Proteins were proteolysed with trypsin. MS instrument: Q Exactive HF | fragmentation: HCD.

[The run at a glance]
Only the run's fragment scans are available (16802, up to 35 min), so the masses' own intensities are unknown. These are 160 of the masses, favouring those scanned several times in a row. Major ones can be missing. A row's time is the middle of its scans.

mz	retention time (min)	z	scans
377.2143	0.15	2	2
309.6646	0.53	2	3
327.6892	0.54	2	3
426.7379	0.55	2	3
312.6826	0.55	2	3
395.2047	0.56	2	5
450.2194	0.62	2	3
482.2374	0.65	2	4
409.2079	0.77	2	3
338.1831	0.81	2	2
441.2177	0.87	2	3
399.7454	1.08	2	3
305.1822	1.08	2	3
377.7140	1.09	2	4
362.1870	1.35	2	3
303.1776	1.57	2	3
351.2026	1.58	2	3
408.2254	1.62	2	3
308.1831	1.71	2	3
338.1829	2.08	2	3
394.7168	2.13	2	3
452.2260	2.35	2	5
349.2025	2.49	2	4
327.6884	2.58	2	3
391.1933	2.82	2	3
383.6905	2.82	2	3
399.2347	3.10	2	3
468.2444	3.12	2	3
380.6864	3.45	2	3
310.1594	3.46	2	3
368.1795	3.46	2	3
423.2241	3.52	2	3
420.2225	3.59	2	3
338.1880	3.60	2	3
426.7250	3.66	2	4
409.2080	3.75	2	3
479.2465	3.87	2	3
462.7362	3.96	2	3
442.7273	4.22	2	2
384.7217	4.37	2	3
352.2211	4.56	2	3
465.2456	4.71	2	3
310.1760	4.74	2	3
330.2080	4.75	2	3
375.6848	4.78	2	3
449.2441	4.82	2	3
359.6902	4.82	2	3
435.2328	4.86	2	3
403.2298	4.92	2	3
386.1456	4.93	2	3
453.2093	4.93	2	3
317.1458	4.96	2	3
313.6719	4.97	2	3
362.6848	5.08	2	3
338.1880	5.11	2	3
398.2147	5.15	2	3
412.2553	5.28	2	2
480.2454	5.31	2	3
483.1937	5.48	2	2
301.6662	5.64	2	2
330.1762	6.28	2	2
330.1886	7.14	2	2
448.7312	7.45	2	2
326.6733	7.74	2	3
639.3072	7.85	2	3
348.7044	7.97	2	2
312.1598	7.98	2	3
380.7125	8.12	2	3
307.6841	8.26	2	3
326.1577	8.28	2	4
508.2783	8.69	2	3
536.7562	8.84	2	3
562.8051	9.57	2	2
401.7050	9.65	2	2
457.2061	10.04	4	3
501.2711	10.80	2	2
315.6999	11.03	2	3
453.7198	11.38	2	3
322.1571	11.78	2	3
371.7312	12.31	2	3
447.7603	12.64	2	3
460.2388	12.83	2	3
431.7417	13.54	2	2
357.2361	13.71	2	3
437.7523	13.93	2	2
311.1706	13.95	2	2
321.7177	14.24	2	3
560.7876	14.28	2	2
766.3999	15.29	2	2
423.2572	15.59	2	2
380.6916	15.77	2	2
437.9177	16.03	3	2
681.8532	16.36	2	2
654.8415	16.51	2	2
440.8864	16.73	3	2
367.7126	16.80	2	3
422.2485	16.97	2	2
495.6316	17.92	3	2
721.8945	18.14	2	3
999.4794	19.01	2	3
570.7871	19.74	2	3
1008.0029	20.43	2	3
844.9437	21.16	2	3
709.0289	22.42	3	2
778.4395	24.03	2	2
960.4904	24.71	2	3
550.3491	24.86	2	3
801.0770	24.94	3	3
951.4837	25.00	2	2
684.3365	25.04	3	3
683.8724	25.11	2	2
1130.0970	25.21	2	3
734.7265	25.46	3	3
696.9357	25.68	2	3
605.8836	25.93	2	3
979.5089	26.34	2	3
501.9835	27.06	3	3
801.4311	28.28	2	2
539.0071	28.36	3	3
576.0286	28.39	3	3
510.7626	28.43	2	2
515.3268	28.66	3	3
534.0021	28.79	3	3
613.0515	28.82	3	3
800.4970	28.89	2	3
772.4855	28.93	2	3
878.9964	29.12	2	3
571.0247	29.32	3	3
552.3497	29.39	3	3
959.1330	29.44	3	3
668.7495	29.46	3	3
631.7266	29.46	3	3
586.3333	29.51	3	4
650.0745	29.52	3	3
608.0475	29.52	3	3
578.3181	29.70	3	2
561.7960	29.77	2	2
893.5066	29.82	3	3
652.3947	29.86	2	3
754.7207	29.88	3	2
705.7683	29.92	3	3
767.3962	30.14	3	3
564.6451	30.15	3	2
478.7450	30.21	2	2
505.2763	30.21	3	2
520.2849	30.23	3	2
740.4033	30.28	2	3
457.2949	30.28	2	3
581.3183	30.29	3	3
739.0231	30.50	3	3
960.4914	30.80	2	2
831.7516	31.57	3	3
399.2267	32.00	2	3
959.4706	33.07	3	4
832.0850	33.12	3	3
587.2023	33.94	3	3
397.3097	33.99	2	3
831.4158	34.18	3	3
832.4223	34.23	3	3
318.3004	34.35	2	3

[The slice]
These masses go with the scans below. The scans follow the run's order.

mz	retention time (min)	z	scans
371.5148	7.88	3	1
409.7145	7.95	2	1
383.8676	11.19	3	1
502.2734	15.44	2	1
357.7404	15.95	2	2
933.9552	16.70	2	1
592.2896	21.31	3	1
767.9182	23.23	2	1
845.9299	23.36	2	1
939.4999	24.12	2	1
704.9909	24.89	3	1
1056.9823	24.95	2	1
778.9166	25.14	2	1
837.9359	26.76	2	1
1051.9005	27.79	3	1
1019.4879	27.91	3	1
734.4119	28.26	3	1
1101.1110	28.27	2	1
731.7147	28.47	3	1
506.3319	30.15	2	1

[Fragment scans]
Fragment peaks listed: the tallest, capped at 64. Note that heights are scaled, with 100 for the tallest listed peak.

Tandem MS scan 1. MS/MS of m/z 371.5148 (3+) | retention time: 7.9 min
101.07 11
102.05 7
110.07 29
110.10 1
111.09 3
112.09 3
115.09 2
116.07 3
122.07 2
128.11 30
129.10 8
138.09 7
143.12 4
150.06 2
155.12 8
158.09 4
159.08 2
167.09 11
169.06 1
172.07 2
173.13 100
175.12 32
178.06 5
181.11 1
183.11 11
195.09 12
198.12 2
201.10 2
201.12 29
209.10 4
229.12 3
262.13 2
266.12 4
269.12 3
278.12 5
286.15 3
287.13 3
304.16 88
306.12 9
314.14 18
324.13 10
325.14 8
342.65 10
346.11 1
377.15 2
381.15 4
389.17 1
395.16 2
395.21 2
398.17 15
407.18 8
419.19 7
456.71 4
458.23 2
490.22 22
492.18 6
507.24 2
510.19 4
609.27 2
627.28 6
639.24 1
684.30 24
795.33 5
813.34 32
Peak annotations:
* 175.12 = y1
* 304.16 = y2
* 419.19 = y3
* 490.22 = y4
* 627.28 = y5
* 314.14 = y5^2
* 684.30 = y6
* 342.65 = y6^2
* 813.34 = y7
* 407.18 = y7^2
* 456.71 = y8^2
* 507.24 = y9^2
* 201.12 = b2
* 158.09 = y1-NH3
* 286.15 = y2-H2O
* 287.13 = y2-NH3
* 609.27 = y5-H2O
* 795.33 = y7-H2O
* 398.17 = y7-H2O^2
* 183.11 = b2-H2O
* 173.13 = a2
* 167.09 = GH-CO internal
* 181.11 = HA-CO internal
* 195.09 = GH internal
* 209.10 = HA internal
* 229.12 = VE internal
* 266.12 = GHA internal
* 306.12 = EGH-H2O internal
* 324.13 = EGH internal
* 381.15 = GHAD internal
* 395.16 = EGHA internal
* 102.05 = immonium E
* 110.07 = immonium H
* 112.09 = immonium R-NH3
Matches: {"VTVEGHADER": 0.99}

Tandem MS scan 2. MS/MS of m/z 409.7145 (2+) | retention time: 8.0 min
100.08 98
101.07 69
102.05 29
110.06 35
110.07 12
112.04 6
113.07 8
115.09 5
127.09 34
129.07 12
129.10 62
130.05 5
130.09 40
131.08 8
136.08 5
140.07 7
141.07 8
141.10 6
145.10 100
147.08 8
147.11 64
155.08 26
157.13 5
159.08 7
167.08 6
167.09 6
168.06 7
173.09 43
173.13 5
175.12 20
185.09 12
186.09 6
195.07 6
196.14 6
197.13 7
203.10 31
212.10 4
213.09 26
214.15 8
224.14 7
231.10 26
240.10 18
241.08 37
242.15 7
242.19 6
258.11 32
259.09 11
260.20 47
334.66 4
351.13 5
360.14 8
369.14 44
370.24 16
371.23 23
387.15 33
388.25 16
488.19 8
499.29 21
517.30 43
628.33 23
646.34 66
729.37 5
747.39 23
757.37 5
Peak annotations:
* 147.11 = y1
* 260.20 = y2
* 388.25 = y3
* 517.30 = y4
* 646.34 = y5
* 747.39 = y6
* 173.09 = b2
* 129.10 = y1-H2O
* 130.09 = y1-NH3
* 242.19 = y2-H2O
* 370.24 = y3-H2O
* 371.23 = y3-NH3
* 499.29 = y4-H2O
* 628.33 = y5-H2O
* 729.37 = y6-H2O
* 155.08 = b2-H2O
* 145.10 = a2
* 360.14 = TEE internal
* 369.14 = EEQ-H2O internal
* 387.15 = EEQ internal
* 488.19 = TEEQ internal
* 101.07 = immonium Q
* 102.05 = immonium E
Matches: {"ATEEQLK": 0.98}

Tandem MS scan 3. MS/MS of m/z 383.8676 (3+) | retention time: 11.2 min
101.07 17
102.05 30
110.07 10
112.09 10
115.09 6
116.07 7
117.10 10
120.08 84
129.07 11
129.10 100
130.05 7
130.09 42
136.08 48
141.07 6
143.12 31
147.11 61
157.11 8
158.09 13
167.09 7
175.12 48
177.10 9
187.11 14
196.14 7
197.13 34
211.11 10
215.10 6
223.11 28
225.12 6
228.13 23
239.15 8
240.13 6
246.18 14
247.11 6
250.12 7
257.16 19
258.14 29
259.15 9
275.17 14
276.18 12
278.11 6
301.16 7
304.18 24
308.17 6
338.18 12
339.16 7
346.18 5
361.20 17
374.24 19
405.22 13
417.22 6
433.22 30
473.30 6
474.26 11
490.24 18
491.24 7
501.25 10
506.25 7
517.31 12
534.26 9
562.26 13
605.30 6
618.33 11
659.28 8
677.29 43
Peak annotations:
* 147.11 = y1
* 275.17 = y2
* 374.24 = y3
* 473.30 = y4
* 304.18 = b2
* 433.22 = b3
* 562.26 = b4
* 677.29 = b5
* 129.10 = y1-H2O
* 130.09 = y1-NH3
* 257.16 = y2-H2O
* 258.14 = y2-NH3
* 659.28 = b5-H2O
* 276.18 = a2
* 405.22 = a3
* 534.26 = a4
* 101.07 = immonium Q
* 102.05 = immonium E
* 112.09 = immonium R-NH3
* 120.08 = immonium F
Matches: {"RFEEDVVQK": 0.99}

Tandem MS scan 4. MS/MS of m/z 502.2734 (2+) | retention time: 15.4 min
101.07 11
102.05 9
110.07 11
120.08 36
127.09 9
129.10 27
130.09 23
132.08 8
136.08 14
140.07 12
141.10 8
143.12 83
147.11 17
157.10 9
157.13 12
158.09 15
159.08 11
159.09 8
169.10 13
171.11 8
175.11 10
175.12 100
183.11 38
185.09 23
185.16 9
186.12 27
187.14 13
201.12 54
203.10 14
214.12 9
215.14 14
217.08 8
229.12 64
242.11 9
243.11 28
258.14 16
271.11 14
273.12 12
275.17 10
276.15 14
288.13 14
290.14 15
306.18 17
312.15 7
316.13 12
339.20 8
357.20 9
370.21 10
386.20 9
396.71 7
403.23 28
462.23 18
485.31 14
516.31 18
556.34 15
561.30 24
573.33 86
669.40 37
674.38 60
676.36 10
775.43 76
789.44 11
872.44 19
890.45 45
Peak annotations:
* 175.12 = y1
* 290.14 = y2
* 403.23 = y3
* 516.31 = y4
* 573.33 = y5
* 674.38 = y6
* 775.43 = y7
* 890.45 = y8
* 229.12 = b2
* 158.09 = y1-NH3
* 273.12 = y2-NH3
* 386.20 = y3-NH3
* 872.44 = y8-H2O
* 312.15 = b3-H2O
* 201.12 = a2
* 143.12 = GL-CO internal
* 159.08 = TG internal
* 171.11 = GL internal
* 175.11 = TT-CO internal
* 185.09 = TT-H2O internal
* 203.10 = TT internal
* 217.08 = DT internal
Matches: {"LDTTGLIDR": 0.99}

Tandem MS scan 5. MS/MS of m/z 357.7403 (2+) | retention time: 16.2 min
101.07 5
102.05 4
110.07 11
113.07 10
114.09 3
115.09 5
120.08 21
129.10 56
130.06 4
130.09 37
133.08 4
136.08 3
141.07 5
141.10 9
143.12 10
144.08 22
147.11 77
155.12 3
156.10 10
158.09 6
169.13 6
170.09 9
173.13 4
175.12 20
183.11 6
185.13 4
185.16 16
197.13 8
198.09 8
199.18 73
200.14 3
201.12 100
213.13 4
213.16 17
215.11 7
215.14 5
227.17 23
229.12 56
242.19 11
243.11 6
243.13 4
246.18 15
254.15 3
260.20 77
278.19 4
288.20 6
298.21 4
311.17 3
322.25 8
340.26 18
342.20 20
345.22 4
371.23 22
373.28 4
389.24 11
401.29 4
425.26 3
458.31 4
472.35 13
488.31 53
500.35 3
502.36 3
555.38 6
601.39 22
Peak annotations:
* 488.31 = y5
* 601.39 = y6
* 227.17 = b2
* 371.23 = b4
* 114.09 = y1-H2O
* 213.16 = y2-H2O
* 199.18 = a2
Matches: {"LLSGLVI": 0.60}

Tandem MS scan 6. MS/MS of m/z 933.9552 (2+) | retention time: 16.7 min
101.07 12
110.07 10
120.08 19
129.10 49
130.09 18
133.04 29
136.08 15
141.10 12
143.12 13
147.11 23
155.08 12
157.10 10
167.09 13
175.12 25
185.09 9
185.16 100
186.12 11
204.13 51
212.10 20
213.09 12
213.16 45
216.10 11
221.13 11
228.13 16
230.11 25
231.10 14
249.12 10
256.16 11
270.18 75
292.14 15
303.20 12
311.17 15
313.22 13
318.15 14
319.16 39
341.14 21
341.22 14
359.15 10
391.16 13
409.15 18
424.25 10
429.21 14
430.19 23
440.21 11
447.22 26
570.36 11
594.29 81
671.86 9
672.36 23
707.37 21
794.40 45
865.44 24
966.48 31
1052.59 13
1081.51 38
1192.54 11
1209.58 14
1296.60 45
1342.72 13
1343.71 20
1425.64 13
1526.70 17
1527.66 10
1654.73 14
Peak annotations:
* 147.11 = y1
* 204.13 = y2
* 319.16 = y3
* 447.22 = y4
* 594.29 = y5
* 707.37 = y6
* 794.40 = y7
* 865.44 = y8
* 966.48 = y9
* 1081.51 = y10
* 1209.58 = y11
* 1296.60 = y12
* 1425.64 = y13
* 1526.70 = y14
* 213.16 = b2
* 270.18 = b3
* 341.22 = b4
* 129.10 = y1-H2O
* 130.09 = y1-NH3
* 186.12 = y2-H2O
* 429.21 = y4-H2O
* 430.19 = y4-NH3
* 1192.54 = y11-NH3
* 424.25 = b5-H2O
* 185.16 = a2
* 313.22 = a4
* 157.10 = VG internal
* 212.10 = GAT-H2O internal
* 213.09 = TE-H2O internal
* 216.10 = SQ internal
* 228.13 = VGA internal
* 230.11 = GAT internal
* 231.10 = TE internal
* 359.15 = GATE internal
* 391.16 = FQD internal
* 101.07 = immonium Q
* 120.08 = immonium F
Matches: {"IVGATESQDTASIFQDGK": 0.99}

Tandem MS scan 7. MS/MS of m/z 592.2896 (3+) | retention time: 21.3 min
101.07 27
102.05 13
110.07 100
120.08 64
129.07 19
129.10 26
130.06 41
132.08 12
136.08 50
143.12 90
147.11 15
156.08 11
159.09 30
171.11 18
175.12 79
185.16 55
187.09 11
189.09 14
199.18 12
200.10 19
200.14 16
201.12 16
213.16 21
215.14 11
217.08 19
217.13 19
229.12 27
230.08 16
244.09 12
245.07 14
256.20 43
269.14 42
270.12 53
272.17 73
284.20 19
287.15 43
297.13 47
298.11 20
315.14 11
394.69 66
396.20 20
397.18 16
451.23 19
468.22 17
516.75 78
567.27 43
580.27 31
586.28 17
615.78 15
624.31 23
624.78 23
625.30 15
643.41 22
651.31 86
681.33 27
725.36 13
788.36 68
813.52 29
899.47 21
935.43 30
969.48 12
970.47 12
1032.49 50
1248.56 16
Peak annotations:
* 175.12 = y1
* 451.23 = y3
* 580.27 = y4
* 651.31 = y5
* 788.36 = y6
* 394.69 = y6^2
* 935.43 = y7
* 468.22 = y7^2
* 1032.49 = y8
* 516.75 = y8^2
* 567.27 = y9^2
* 1248.56 = y10
* 624.78 = y10^2
* 681.33 = y11^2
* 315.14 = b2
* 615.78 = y10-H2O^2
* 297.13 = b2-H2O
* 298.11 = b2-NH3
* 396.20 = b3-H2O
* 397.18 = b3-NH3
* 624.31 = b5-H2O
* 625.30 = b5-NH3
* 725.36 = b6-H2O
* 969.48 = b8-H2O
* 101.07 = a1
* 287.15 = a2
* 586.28 = precursor-H2O^3
* 185.16 = VI-CO internal
* 189.09 = DT-CO internal
* 201.12 = ID-CO internal
* 213.16 = VI internal
* 217.08 = DT internal
* 229.12 = ID internal
* 102.05 = immonium E
* 110.07 = immonium H
* 120.08 = immonium F
* 159.09 = immonium W
* 970.47 = b8-H2O isotope
Matches: {"QWVIDTPFHAEFER": 0.99}

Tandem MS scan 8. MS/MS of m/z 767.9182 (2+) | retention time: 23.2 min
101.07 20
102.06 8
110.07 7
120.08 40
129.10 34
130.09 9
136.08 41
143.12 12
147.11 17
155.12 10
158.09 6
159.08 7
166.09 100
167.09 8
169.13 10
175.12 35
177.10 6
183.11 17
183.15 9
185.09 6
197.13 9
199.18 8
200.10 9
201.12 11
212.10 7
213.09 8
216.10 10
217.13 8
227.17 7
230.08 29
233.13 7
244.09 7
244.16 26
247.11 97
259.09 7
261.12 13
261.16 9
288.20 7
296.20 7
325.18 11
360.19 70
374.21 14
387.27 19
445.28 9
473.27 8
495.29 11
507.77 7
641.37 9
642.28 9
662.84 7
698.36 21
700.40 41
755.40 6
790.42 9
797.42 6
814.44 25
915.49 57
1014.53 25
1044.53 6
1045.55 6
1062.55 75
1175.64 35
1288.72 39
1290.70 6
Peak annotations:
* 175.12 = y1
* 288.20 = y2
* 387.27 = y3
* 700.40 = y6
* 814.44 = y7
* 915.49 = y8
* 1062.55 = y9
* 1175.64 = y10
* 1288.72 = y11
* 247.11 = b2
* 360.19 = b3
* 473.27 = b4
* 158.09 = y1-NH3
* 797.42 = y7-NH3
* 1044.53 = y9-H2O
* 183.11 = b2-CH4SO
* 296.20 = b3-CH4SO
* 445.28 = a4
* 199.18 = LL-CO internal
* 212.10 = NP internal
* 216.10 = TN internal
* 227.17 = LL internal
* 233.13 = M(ox)L-CO internal
* 261.12 = M(ox)L internal
* 120.08 = immonium F
* 1045.55 = y9-H2O isotope
Matches: {"VM(ox)LLFTNPTDVLR": 0.99}

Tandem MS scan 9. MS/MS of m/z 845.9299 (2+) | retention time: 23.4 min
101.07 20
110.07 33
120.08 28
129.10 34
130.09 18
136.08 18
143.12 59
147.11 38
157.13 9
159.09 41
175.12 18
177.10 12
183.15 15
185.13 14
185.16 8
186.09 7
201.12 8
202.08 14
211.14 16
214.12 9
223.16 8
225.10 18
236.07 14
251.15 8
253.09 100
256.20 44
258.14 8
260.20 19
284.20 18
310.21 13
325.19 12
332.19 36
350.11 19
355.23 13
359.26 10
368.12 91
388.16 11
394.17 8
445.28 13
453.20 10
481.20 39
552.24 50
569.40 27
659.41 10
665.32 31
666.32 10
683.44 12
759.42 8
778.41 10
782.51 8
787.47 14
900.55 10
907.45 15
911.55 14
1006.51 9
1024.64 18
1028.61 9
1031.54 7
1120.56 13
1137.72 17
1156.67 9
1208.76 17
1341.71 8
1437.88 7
Peak annotations:
* 147.11 = y1
* 332.19 = y3
* 445.28 = y4
* 659.41 = y6
* 787.47 = y7
* 900.55 = y8
* 1028.61 = y9
* 1156.67 = y10
* 202.08 = b2
* 388.16 = b3
* 129.10 = y1-H2O
* 130.09 = y1-NH3
* 258.14 = y2-NH3
* 101.07 = immonium Q
* 159.09 = immonium W
Matches: {"SNWM(ox)QQIQTLIGQK": 0.99}
Apparently also in the isolation window: DHDLALLEVNPLVIK, charge 2, m/z 844.98; its peaks: b2 253.09, y2 260.20, y3 359.26, b3 368.12, b4 481.20, b5 552.24, y5 569.40, b6 665.32, y6 683.44, b7 778.41, y7 782.51, b8 907.45, y8 911.55, y9 1024.64, b10 1120.56, y10 1137.72, y11 1208.76

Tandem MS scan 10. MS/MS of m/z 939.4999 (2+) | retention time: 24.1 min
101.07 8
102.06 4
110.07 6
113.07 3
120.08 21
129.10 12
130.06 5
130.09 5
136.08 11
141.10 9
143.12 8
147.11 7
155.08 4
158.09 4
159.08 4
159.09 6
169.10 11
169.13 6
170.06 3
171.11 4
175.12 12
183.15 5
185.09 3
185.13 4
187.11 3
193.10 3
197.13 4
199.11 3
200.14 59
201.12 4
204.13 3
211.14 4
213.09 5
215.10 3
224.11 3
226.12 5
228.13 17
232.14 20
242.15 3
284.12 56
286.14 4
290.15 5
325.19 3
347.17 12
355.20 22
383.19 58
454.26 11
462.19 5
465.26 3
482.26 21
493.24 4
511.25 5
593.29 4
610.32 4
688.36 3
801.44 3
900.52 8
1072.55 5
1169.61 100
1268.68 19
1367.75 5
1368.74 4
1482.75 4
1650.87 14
Peak annotations:
* 175.12 = y1
* 232.14 = y2
* 347.17 = y3
* 462.19 = y4
* 688.36 = y6
* 801.44 = y7
* 900.52 = y8
* 1072.55 = y10
* 1169.61 = y11
* 1268.68 = y12
* 1367.75 = y13
* 1650.87 = y16
* 228.13 = b2
* 325.19 = b3
* 511.25 = b5
* 610.32 = b6
* 158.09 = y1-NH3
* 493.24 = b5-H2O
* 200.14 = a2
* 141.10 = PA-CO internal
* 155.08 = PG internal
* 169.10 = PA internal
* 169.13 = VP-CO internal
* 183.15 = LP-CO internal
* 187.11 = DV-CO internal
* 197.13 = VP internal
* 211.14 = LP internal
* 215.10 = DV internal
* 284.12 = PAD internal
* 286.14 = ADV internal
* 383.19 = PADV internal
* 482.26 = PADVV internal
Matches: {"(cam)-GLPADVVPGDVLLLDDGR": 0.65}

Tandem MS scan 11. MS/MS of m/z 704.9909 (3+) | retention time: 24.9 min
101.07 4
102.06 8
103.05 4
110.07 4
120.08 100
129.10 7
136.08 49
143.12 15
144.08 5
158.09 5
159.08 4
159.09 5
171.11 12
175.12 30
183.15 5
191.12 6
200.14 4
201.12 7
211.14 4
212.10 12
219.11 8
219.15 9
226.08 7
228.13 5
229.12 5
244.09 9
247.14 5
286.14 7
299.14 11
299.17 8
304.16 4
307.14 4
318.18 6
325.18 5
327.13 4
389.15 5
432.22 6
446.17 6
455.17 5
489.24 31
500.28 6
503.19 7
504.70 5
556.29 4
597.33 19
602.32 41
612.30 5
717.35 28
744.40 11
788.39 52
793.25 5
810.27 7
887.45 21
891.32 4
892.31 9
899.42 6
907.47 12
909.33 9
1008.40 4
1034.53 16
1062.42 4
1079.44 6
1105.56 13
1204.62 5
Peak annotations:
* 175.12 = y1
* 304.16 = y2
* 432.22 = y3
* 489.24 = y4
* 602.32 = y5
* 717.35 = y6
* 788.39 = y7
* 887.45 = y8
* 1034.53 = y9
* 1105.56 = y10
* 1204.62 = y11
* 244.09 = b2
* 810.27 = b7
* 909.33 = b8
* 1008.40 = b9
* 1079.44 = b10
* 158.09 = y1-NH3
* 226.08 = b2-H2O
* 389.15 = b3-H2O
* 446.17 = b4-H2O
* 503.19 = b5-H2O
* 793.25 = b7-NH3
* 891.32 = b8-H2O
* 892.31 = b8-NH3
* 1062.42 = b10-NH3
* 102.06 = a1
* 143.12 = VA-CO internal
* 171.11 = VA internal
* 191.12 = AF-CO internal
* 201.12 = EV-CO internal
* 219.11 = AF internal
* 219.15 = FV-CO internal
* 229.12 = EV internal
* 247.14 = FV internal
* 286.14 = VAD internal
* 299.17 = IGQ internal
* 318.18 = VAF internal
* 101.07 = immonium Q
* 120.08 = immonium F
* 136.08 = immonium Y
Matches: {"ENYGGC(cam)EVVAFVADIGQER": 0.99}

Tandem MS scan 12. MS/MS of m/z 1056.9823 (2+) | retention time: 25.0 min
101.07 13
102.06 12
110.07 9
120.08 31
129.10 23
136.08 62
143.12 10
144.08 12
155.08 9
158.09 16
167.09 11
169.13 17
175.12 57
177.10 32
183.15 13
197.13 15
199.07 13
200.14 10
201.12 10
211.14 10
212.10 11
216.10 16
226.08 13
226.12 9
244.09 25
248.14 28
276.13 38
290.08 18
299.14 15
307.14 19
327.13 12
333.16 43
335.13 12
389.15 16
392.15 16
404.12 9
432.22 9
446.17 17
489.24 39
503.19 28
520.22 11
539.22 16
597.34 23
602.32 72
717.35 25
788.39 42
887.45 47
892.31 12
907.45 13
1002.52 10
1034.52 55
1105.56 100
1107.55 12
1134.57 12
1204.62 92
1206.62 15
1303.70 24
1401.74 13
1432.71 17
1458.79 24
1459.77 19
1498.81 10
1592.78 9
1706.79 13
The same neutral mass as scan 11, at another charge and at about the same time. Recurring here: scan 11's y4, y5, y6, y7, y8, y9, y10 and y11.
Peak annotations:
* 175.12 = y1
* 432.22 = y3
* 489.24 = y4
* 602.32 = y5
* 717.35 = y6
* 788.39 = y7
* 887.45 = y8
* 1034.52 = y9
* 1105.56 = y10
* 1204.62 = y11
* 1303.70 = y12
* 1592.78 = y14
* 244.09 = b2
* 158.09 = y1-NH3
* 226.08 = b2-H2O
* 389.15 = b3-H2O
* 446.17 = b4-H2O
* 503.19 = b5-H2O
* 892.31 = b8-NH3
* 102.06 = a1
* 216.10 = a2
* 290.08 = C(cam)E internal
* 335.13 = NYG internal
* 392.15 = NYGG internal
* 404.12 = GGC(cam)E internal
* 101.07 = immonium Q
* 120.08 = immonium F
* 136.08 = immonium Y
Matches: {"ENYGGC(cam)EVVAFVADIGQER": 0.99}

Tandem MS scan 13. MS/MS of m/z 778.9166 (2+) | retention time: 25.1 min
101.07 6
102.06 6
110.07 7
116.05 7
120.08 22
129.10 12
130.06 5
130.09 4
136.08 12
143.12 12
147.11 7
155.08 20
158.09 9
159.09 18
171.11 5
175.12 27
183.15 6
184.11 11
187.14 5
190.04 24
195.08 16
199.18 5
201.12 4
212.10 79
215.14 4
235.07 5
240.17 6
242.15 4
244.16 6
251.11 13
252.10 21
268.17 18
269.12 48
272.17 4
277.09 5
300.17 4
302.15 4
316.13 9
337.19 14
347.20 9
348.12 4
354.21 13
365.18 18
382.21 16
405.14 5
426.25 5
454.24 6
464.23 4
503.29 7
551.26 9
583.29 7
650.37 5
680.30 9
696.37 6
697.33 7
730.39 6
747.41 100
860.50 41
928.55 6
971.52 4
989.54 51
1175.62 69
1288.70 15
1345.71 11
Peak annotations:
* 175.12 = y1
* 347.20 = y3
* 503.29 = y5
* 747.41 = y7
* 860.50 = y8
* 989.54 = y9
* 1175.62 = y10
* 1288.70 = y11
* 1345.71 = y12
* 212.10 = b2
* 269.12 = b3
* 382.21 = b4
* 697.33 = b6
* 158.09 = y1-NH3
* 730.39 = y7-NH3
* 971.52 = y9-H2O
* 195.08 = b2-NH3
* 251.11 = b3-H2O
* 252.10 = b3-NH3
* 365.18 = b4-NH3
* 551.26 = b5-NH3
* 680.30 = b6-NH3
* 184.11 = a2
* 354.21 = a4
* 143.12 = GL-CO internal
* 155.08 = PG internal
* 171.11 = GL internal
* 201.12 = VT internal
* 268.17 = PGL internal
* 272.17 = LW-CO internal
* 300.17 = LW internal
* 302.15 = PFG internal
* 316.13 = WE internal
* 454.24 = PGLW internal
* 583.29 = PGLWE internal
* 696.37 = PGLWEL internal
* 102.06 = immonium E
* 120.08 = immonium F
* 159.09 = immonium W
Matches: {"NPGLWELPFGVTAR": 0.99}

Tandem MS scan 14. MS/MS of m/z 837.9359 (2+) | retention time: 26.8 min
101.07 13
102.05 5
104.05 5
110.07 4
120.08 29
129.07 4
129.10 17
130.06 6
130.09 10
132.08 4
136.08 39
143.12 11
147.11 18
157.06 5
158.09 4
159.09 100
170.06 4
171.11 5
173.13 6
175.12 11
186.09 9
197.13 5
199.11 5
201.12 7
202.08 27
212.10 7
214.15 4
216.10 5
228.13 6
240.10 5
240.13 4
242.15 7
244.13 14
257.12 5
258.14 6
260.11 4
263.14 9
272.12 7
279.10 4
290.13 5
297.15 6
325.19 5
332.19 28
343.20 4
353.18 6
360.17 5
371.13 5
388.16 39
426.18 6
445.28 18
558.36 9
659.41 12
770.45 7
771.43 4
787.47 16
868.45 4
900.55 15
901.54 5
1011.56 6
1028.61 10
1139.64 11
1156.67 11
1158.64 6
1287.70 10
Compared with scan 9, the neutral mass is about 15.99 Da lighter. The peaks in common include scan 9's y1, y3, y4, y6, y7, y8, y9 and y10.
Peak annotations:
* 147.11 = y1
* 332.19 = y3
* 445.28 = y4
* 558.36 = y5
* 659.41 = y6
* 787.47 = y7
* 900.55 = y8
* 1028.61 = y9
* 1156.67 = y10
* 1287.70 = y11
* 202.08 = b2
* 388.16 = b3
* 129.10 = y1-H2O
* 130.09 = y1-NH3
* 258.14 = y2-NH3
* 770.45 = y7-NH3
* 1139.64 = y10-NH3
* 371.13 = b3-NH3
* 360.17 = a3
* 143.12 = IG-CO internal
* 158.09 = GQ-CO internal
* 171.11 = IG internal
* 186.09 = GQ internal
* 214.15 = QI-CO internal
* 242.15 = QI internal
* 257.12 = QQ internal
* 260.11 = MQ internal
* 325.19 = IQT-H2O internal
* 343.20 = IQT internal
* 101.07 = immonium Q
* 104.05 = immonium M
* 159.09 = immonium W
Matches: {"SNWMQQIQTLIGQK": 0.99}

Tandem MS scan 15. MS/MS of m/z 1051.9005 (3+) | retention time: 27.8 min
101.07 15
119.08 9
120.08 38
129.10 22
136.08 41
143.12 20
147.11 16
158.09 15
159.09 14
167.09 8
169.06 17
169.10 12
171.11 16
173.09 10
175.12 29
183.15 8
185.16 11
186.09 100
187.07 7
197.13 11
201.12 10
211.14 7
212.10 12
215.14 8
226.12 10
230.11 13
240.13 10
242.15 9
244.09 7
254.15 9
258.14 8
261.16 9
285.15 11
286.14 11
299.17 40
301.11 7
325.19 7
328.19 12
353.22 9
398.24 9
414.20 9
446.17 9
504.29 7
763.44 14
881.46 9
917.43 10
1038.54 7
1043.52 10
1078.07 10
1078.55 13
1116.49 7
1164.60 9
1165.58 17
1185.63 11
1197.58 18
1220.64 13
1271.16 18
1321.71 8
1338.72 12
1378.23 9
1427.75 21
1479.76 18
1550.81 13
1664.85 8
Peak annotations:
* 175.12 = y1
* 763.44 = y7
* 1321.71 = y12
* 1479.76 = y14
* 1550.81 = y15
* 1078.07 = y20^2
* 1220.64 = y23^2
* 1271.16 = y24^2
* 1378.23 = y26^2
* 1427.75 = y27^2
* 186.09 = b2
* 299.17 = b3
* 398.24 = b4
* 169.06 = b2-NH3
* 158.09 = a2
* 143.12 = AV-CO internal
* 171.11 = AV internal
* 173.09 = TA internal
* 187.07 = DA internal
* 197.13 = TL-H2O internal
* 201.12 = VT internal
* 212.10 = AGT-H2O internal
* 215.14 = TL internal
* 230.11 = AGT internal
* 240.13 = SAV-H2O internal
* 242.15 = QI internal
* 258.14 = SAV internal
* 261.16 = FL internal
* 328.19 = IVD internal
* 101.07 = immonium Q
* 120.08 = immonium F
* 136.08 = immonium Y
Matches: {"GQIVDVTATLYTVQLAGTSDKLDAFLSAVR picked at isotope +1": 0.90}

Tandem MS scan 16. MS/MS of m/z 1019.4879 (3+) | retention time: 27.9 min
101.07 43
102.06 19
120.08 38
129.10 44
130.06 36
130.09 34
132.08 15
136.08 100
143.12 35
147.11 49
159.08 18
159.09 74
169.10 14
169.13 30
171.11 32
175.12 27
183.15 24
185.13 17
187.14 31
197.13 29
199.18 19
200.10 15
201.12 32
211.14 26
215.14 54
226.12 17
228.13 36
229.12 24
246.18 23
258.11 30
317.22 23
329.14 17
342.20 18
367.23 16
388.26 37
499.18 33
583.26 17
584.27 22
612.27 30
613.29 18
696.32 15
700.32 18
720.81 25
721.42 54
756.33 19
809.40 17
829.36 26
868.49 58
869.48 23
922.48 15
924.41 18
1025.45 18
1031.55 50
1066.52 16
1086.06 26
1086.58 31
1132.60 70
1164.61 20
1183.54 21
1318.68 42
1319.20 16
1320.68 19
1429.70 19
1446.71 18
Peak annotations:
* 147.11 = y1
* 246.18 = y2
* 317.22 = y3
* 388.26 = y4
* 721.42 = y7
* 868.49 = y8
* 1031.55 = y9
* 1132.60 = y10
* 1318.68 = y11
* 499.18 = b4
* 612.27 = b5
* 924.41 = b9
* 1025.45 = b10
* 129.10 = y1-H2O
* 130.09 = y1-NH3
* 584.27 = a5
* 143.12 = AV-CO internal
* 159.08 = SA internal
* 169.10 = PA internal
* 171.11 = AV internal
* 185.13 = LA internal
* 200.10 = AQ internal
* 201.12 = IS internal
* 226.12 = GPA internal
* 228.13 = VQ internal
* 229.12 = DI internal
* 258.11 = QE internal
* 329.14 = AQE internal
* 101.07 = immonium Q
* 102.06 = immonium E
* 120.08 = immonium F
* 136.08 = immonium Y
* 159.09 = immonium W
Matches: {"YGYDISGPATSAQEAVQWTYFGYLAAVK": 0.99}

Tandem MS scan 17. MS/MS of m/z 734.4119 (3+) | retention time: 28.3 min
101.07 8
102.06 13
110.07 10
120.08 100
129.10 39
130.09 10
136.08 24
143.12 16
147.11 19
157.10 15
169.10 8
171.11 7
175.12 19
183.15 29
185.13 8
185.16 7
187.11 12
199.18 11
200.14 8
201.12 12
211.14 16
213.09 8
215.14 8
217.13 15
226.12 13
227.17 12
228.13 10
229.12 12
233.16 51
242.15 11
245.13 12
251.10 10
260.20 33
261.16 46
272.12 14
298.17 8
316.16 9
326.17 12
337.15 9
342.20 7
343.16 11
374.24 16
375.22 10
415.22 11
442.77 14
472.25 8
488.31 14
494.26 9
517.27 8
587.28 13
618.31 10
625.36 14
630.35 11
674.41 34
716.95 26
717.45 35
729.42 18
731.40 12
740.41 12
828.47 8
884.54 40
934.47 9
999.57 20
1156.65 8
Peak annotations:
* 147.11 = y1
* 260.20 = y2
* 375.22 = y3
* 488.31 = y4
* 674.41 = y6
* 884.54 = y8
* 442.77 = y8^2
* 999.57 = y9
* 261.16 = b2
* 374.24 = b3
* 731.40 = b6
* 129.10 = y1-H2O
* 130.09 = y1-NH3
* 233.16 = a2
* 228.13 = AGV internal
* 272.12 = GVD internal
* 298.17 = PIS internal
* 316.16 = PFA internal
* 326.17 = DPI internal
* 342.20 = LLD internal
* 343.16 = AGVD internal
* 415.22 = SVID internal
* 472.25 = PFAGV internal
* 587.28 = PFAGVD internal
* 625.36 = PISVID internal
* 102.06 = immonium E
* 120.08 = immonium F
Matches: {"FILLDEPFAGVDPISVIDIK": 0.90}

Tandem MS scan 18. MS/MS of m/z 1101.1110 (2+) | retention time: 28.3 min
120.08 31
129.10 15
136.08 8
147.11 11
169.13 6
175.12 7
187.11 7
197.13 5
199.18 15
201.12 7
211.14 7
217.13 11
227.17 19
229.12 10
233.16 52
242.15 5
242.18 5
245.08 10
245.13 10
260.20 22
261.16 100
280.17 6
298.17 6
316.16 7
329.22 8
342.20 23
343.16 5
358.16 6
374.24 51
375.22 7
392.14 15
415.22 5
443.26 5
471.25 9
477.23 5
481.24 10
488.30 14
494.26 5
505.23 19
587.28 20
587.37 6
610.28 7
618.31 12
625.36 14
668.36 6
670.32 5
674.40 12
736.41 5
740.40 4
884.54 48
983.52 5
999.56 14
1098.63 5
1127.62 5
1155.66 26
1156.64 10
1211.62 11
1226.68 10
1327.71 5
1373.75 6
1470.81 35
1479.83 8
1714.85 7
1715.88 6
The same neutral mass as scan 17, in a different charge state and at about the same time. Shared peaks include scan 17's b3, y1, y2, y3, y4, y6, y8 and y9.
Peak annotations:
* 147.11 = y1
* 260.20 = y2
* 375.22 = y3
* 488.30 = y4
* 587.37 = y5
* 674.40 = y6
* 884.54 = y8
* 999.56 = y9
* 1098.63 = y10
* 1155.66 = y11
* 1226.68 = y12
* 1373.75 = y13
* 1470.81 = y14
* 1714.85 = y16
* 261.16 = b2
* 374.24 = b3
* 129.10 = y1-H2O
* 242.18 = y2-H2O
* 233.16 = a2
* 187.11 = SV internal
* 199.18 = IL-CO internal
* 201.12 = IS internal
* 211.14 = PI internal
* 217.13 = PF-CO internal
* 227.17 = IL internal
* 229.12 = LD internal
* 245.08 = DE internal
* 245.13 = PF internal
* 280.17 = PIS-H2O internal
* 298.17 = PIS internal
* 316.16 = PFA internal
* 342.20 = LLD internal
* 343.16 = AGVD internal
* 415.22 = SVID internal
* 587.28 = PFAGVD internal
* 120.08 = immonium F
Matches: {"FILLDEPFAGVDPISVIDIK": 0.99}

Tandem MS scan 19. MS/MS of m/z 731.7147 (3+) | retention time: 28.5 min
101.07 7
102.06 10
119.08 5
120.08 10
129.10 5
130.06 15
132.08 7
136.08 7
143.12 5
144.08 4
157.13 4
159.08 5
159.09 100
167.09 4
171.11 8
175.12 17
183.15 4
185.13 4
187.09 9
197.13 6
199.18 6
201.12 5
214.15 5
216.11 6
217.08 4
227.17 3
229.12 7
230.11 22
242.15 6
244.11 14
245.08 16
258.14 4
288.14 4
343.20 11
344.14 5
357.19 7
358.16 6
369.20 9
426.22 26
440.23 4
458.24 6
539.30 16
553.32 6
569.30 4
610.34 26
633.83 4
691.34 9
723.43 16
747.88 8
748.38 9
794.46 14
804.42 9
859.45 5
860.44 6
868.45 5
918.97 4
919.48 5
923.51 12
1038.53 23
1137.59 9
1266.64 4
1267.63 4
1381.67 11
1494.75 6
Peak annotations:
* 175.12 = y1
* 369.20 = y2
* 426.22 = y3
* 539.30 = y4
* 610.34 = y5
* 723.43 = y6
* 794.46 = y7
* 923.51 = y8
* 1038.53 = y9
* 1137.59 = y10
* 569.30 = y10^2
* 1266.64 = y11
* 633.83 = y11^2
* 1381.67 = y12
* 691.34 = y12^2
* 1494.75 = y13
* 747.88 = y13^2
* 804.42 = y14^2
* 868.45 = y15^2
* 918.97 = y16^2
* 171.11 = b2
* 357.19 = b3
* 458.24 = b4
* 859.45 = y15-H2O^2
* 440.23 = b4-H2O
* 143.12 = a2
* 157.13 = AL-CO internal
* 185.13 = AL internal
* 199.18 = LL-CO internal
* 201.12 = LD-CO internal
* 214.15 = QL-CO internal
* 216.11 = GW-CO internal
* 217.08 = DE-CO internal
* 227.17 = LL internal
* 229.12 = LD internal
* 230.11 = TQ internal
* 242.15 = QL internal
* 244.11 = GW internal
* 245.08 = DE internal
* 288.14 = WT internal
* 343.20 = TQL internal
* 344.14 = DEV internal
* 358.16 = LDE internal
* 101.07 = immonium Q
* 102.06 = immonium E
* 159.09 = immonium W
* 748.38 = y13^2 isotope
Matches: {"LGWTQLLDEVDEALALGH(cam)R": 0.90}

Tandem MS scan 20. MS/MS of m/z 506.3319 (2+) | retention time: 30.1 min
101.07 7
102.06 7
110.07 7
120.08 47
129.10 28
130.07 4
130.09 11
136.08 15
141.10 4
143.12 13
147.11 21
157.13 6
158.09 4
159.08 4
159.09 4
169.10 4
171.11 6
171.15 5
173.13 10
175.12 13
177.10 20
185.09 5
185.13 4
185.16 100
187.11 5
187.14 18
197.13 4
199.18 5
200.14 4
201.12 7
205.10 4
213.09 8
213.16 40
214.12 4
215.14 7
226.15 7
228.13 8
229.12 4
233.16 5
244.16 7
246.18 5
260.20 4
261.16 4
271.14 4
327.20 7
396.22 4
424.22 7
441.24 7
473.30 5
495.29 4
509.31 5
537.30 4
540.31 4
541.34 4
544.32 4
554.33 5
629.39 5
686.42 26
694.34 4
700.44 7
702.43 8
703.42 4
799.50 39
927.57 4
Peak annotations:
* 147.11 = y1
* 246.18 = y2
* 629.39 = y6
* 686.42 = y7
* 799.50 = y8
* 213.16 = b2
* 129.10 = y1-H2O
* 130.09 = y1-NH3
* 185.16 = a2
* 214.12 = GGV internal
* 228.13 = IGG internal
* 271.14 = GVN internal
* 327.20 = VNL internal
Matches: {"LVIGGVNLVK": 0.99}

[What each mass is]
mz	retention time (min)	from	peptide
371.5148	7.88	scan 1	VTVEGHADER
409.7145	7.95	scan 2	ATEEQLK
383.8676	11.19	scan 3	RFEEDVVQK
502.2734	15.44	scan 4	LDTTGLIDR
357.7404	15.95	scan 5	LLSGLVI (uncertain)
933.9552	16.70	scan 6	IVGATESQDTASIFQDGK
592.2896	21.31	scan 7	QWVIDTPFHAEFER
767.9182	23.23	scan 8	VM(ox)LLFTNPTDVLR
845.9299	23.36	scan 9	SNWM(ox)QQIQTLIGQK
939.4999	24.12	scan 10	(cam)-GLPADVVPGDVLLLDDGR (uncertain)
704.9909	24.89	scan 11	ENYGGC(cam)EVVAFVADIGQER
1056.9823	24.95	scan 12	ENYGGC(cam)EVVAFVADIGQER
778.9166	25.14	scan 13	NPGLWELPFGVTAR
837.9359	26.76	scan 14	SNWMQQIQTLIGQK
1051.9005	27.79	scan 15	GQIVDVTATLYTVQLAGTSDKLDAFLSAVR picked at isotope +1
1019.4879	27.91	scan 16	YGYDISGPATSAQEAVQWTYFGYLAAVK
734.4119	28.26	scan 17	FILLDEPFAGVDPISVIDIK
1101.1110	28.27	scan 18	FILLDEPFAGVDPISVIDIK
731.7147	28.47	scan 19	LGWTQLLDEVDEALALGH(cam)R
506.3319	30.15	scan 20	LVIGGVNLVK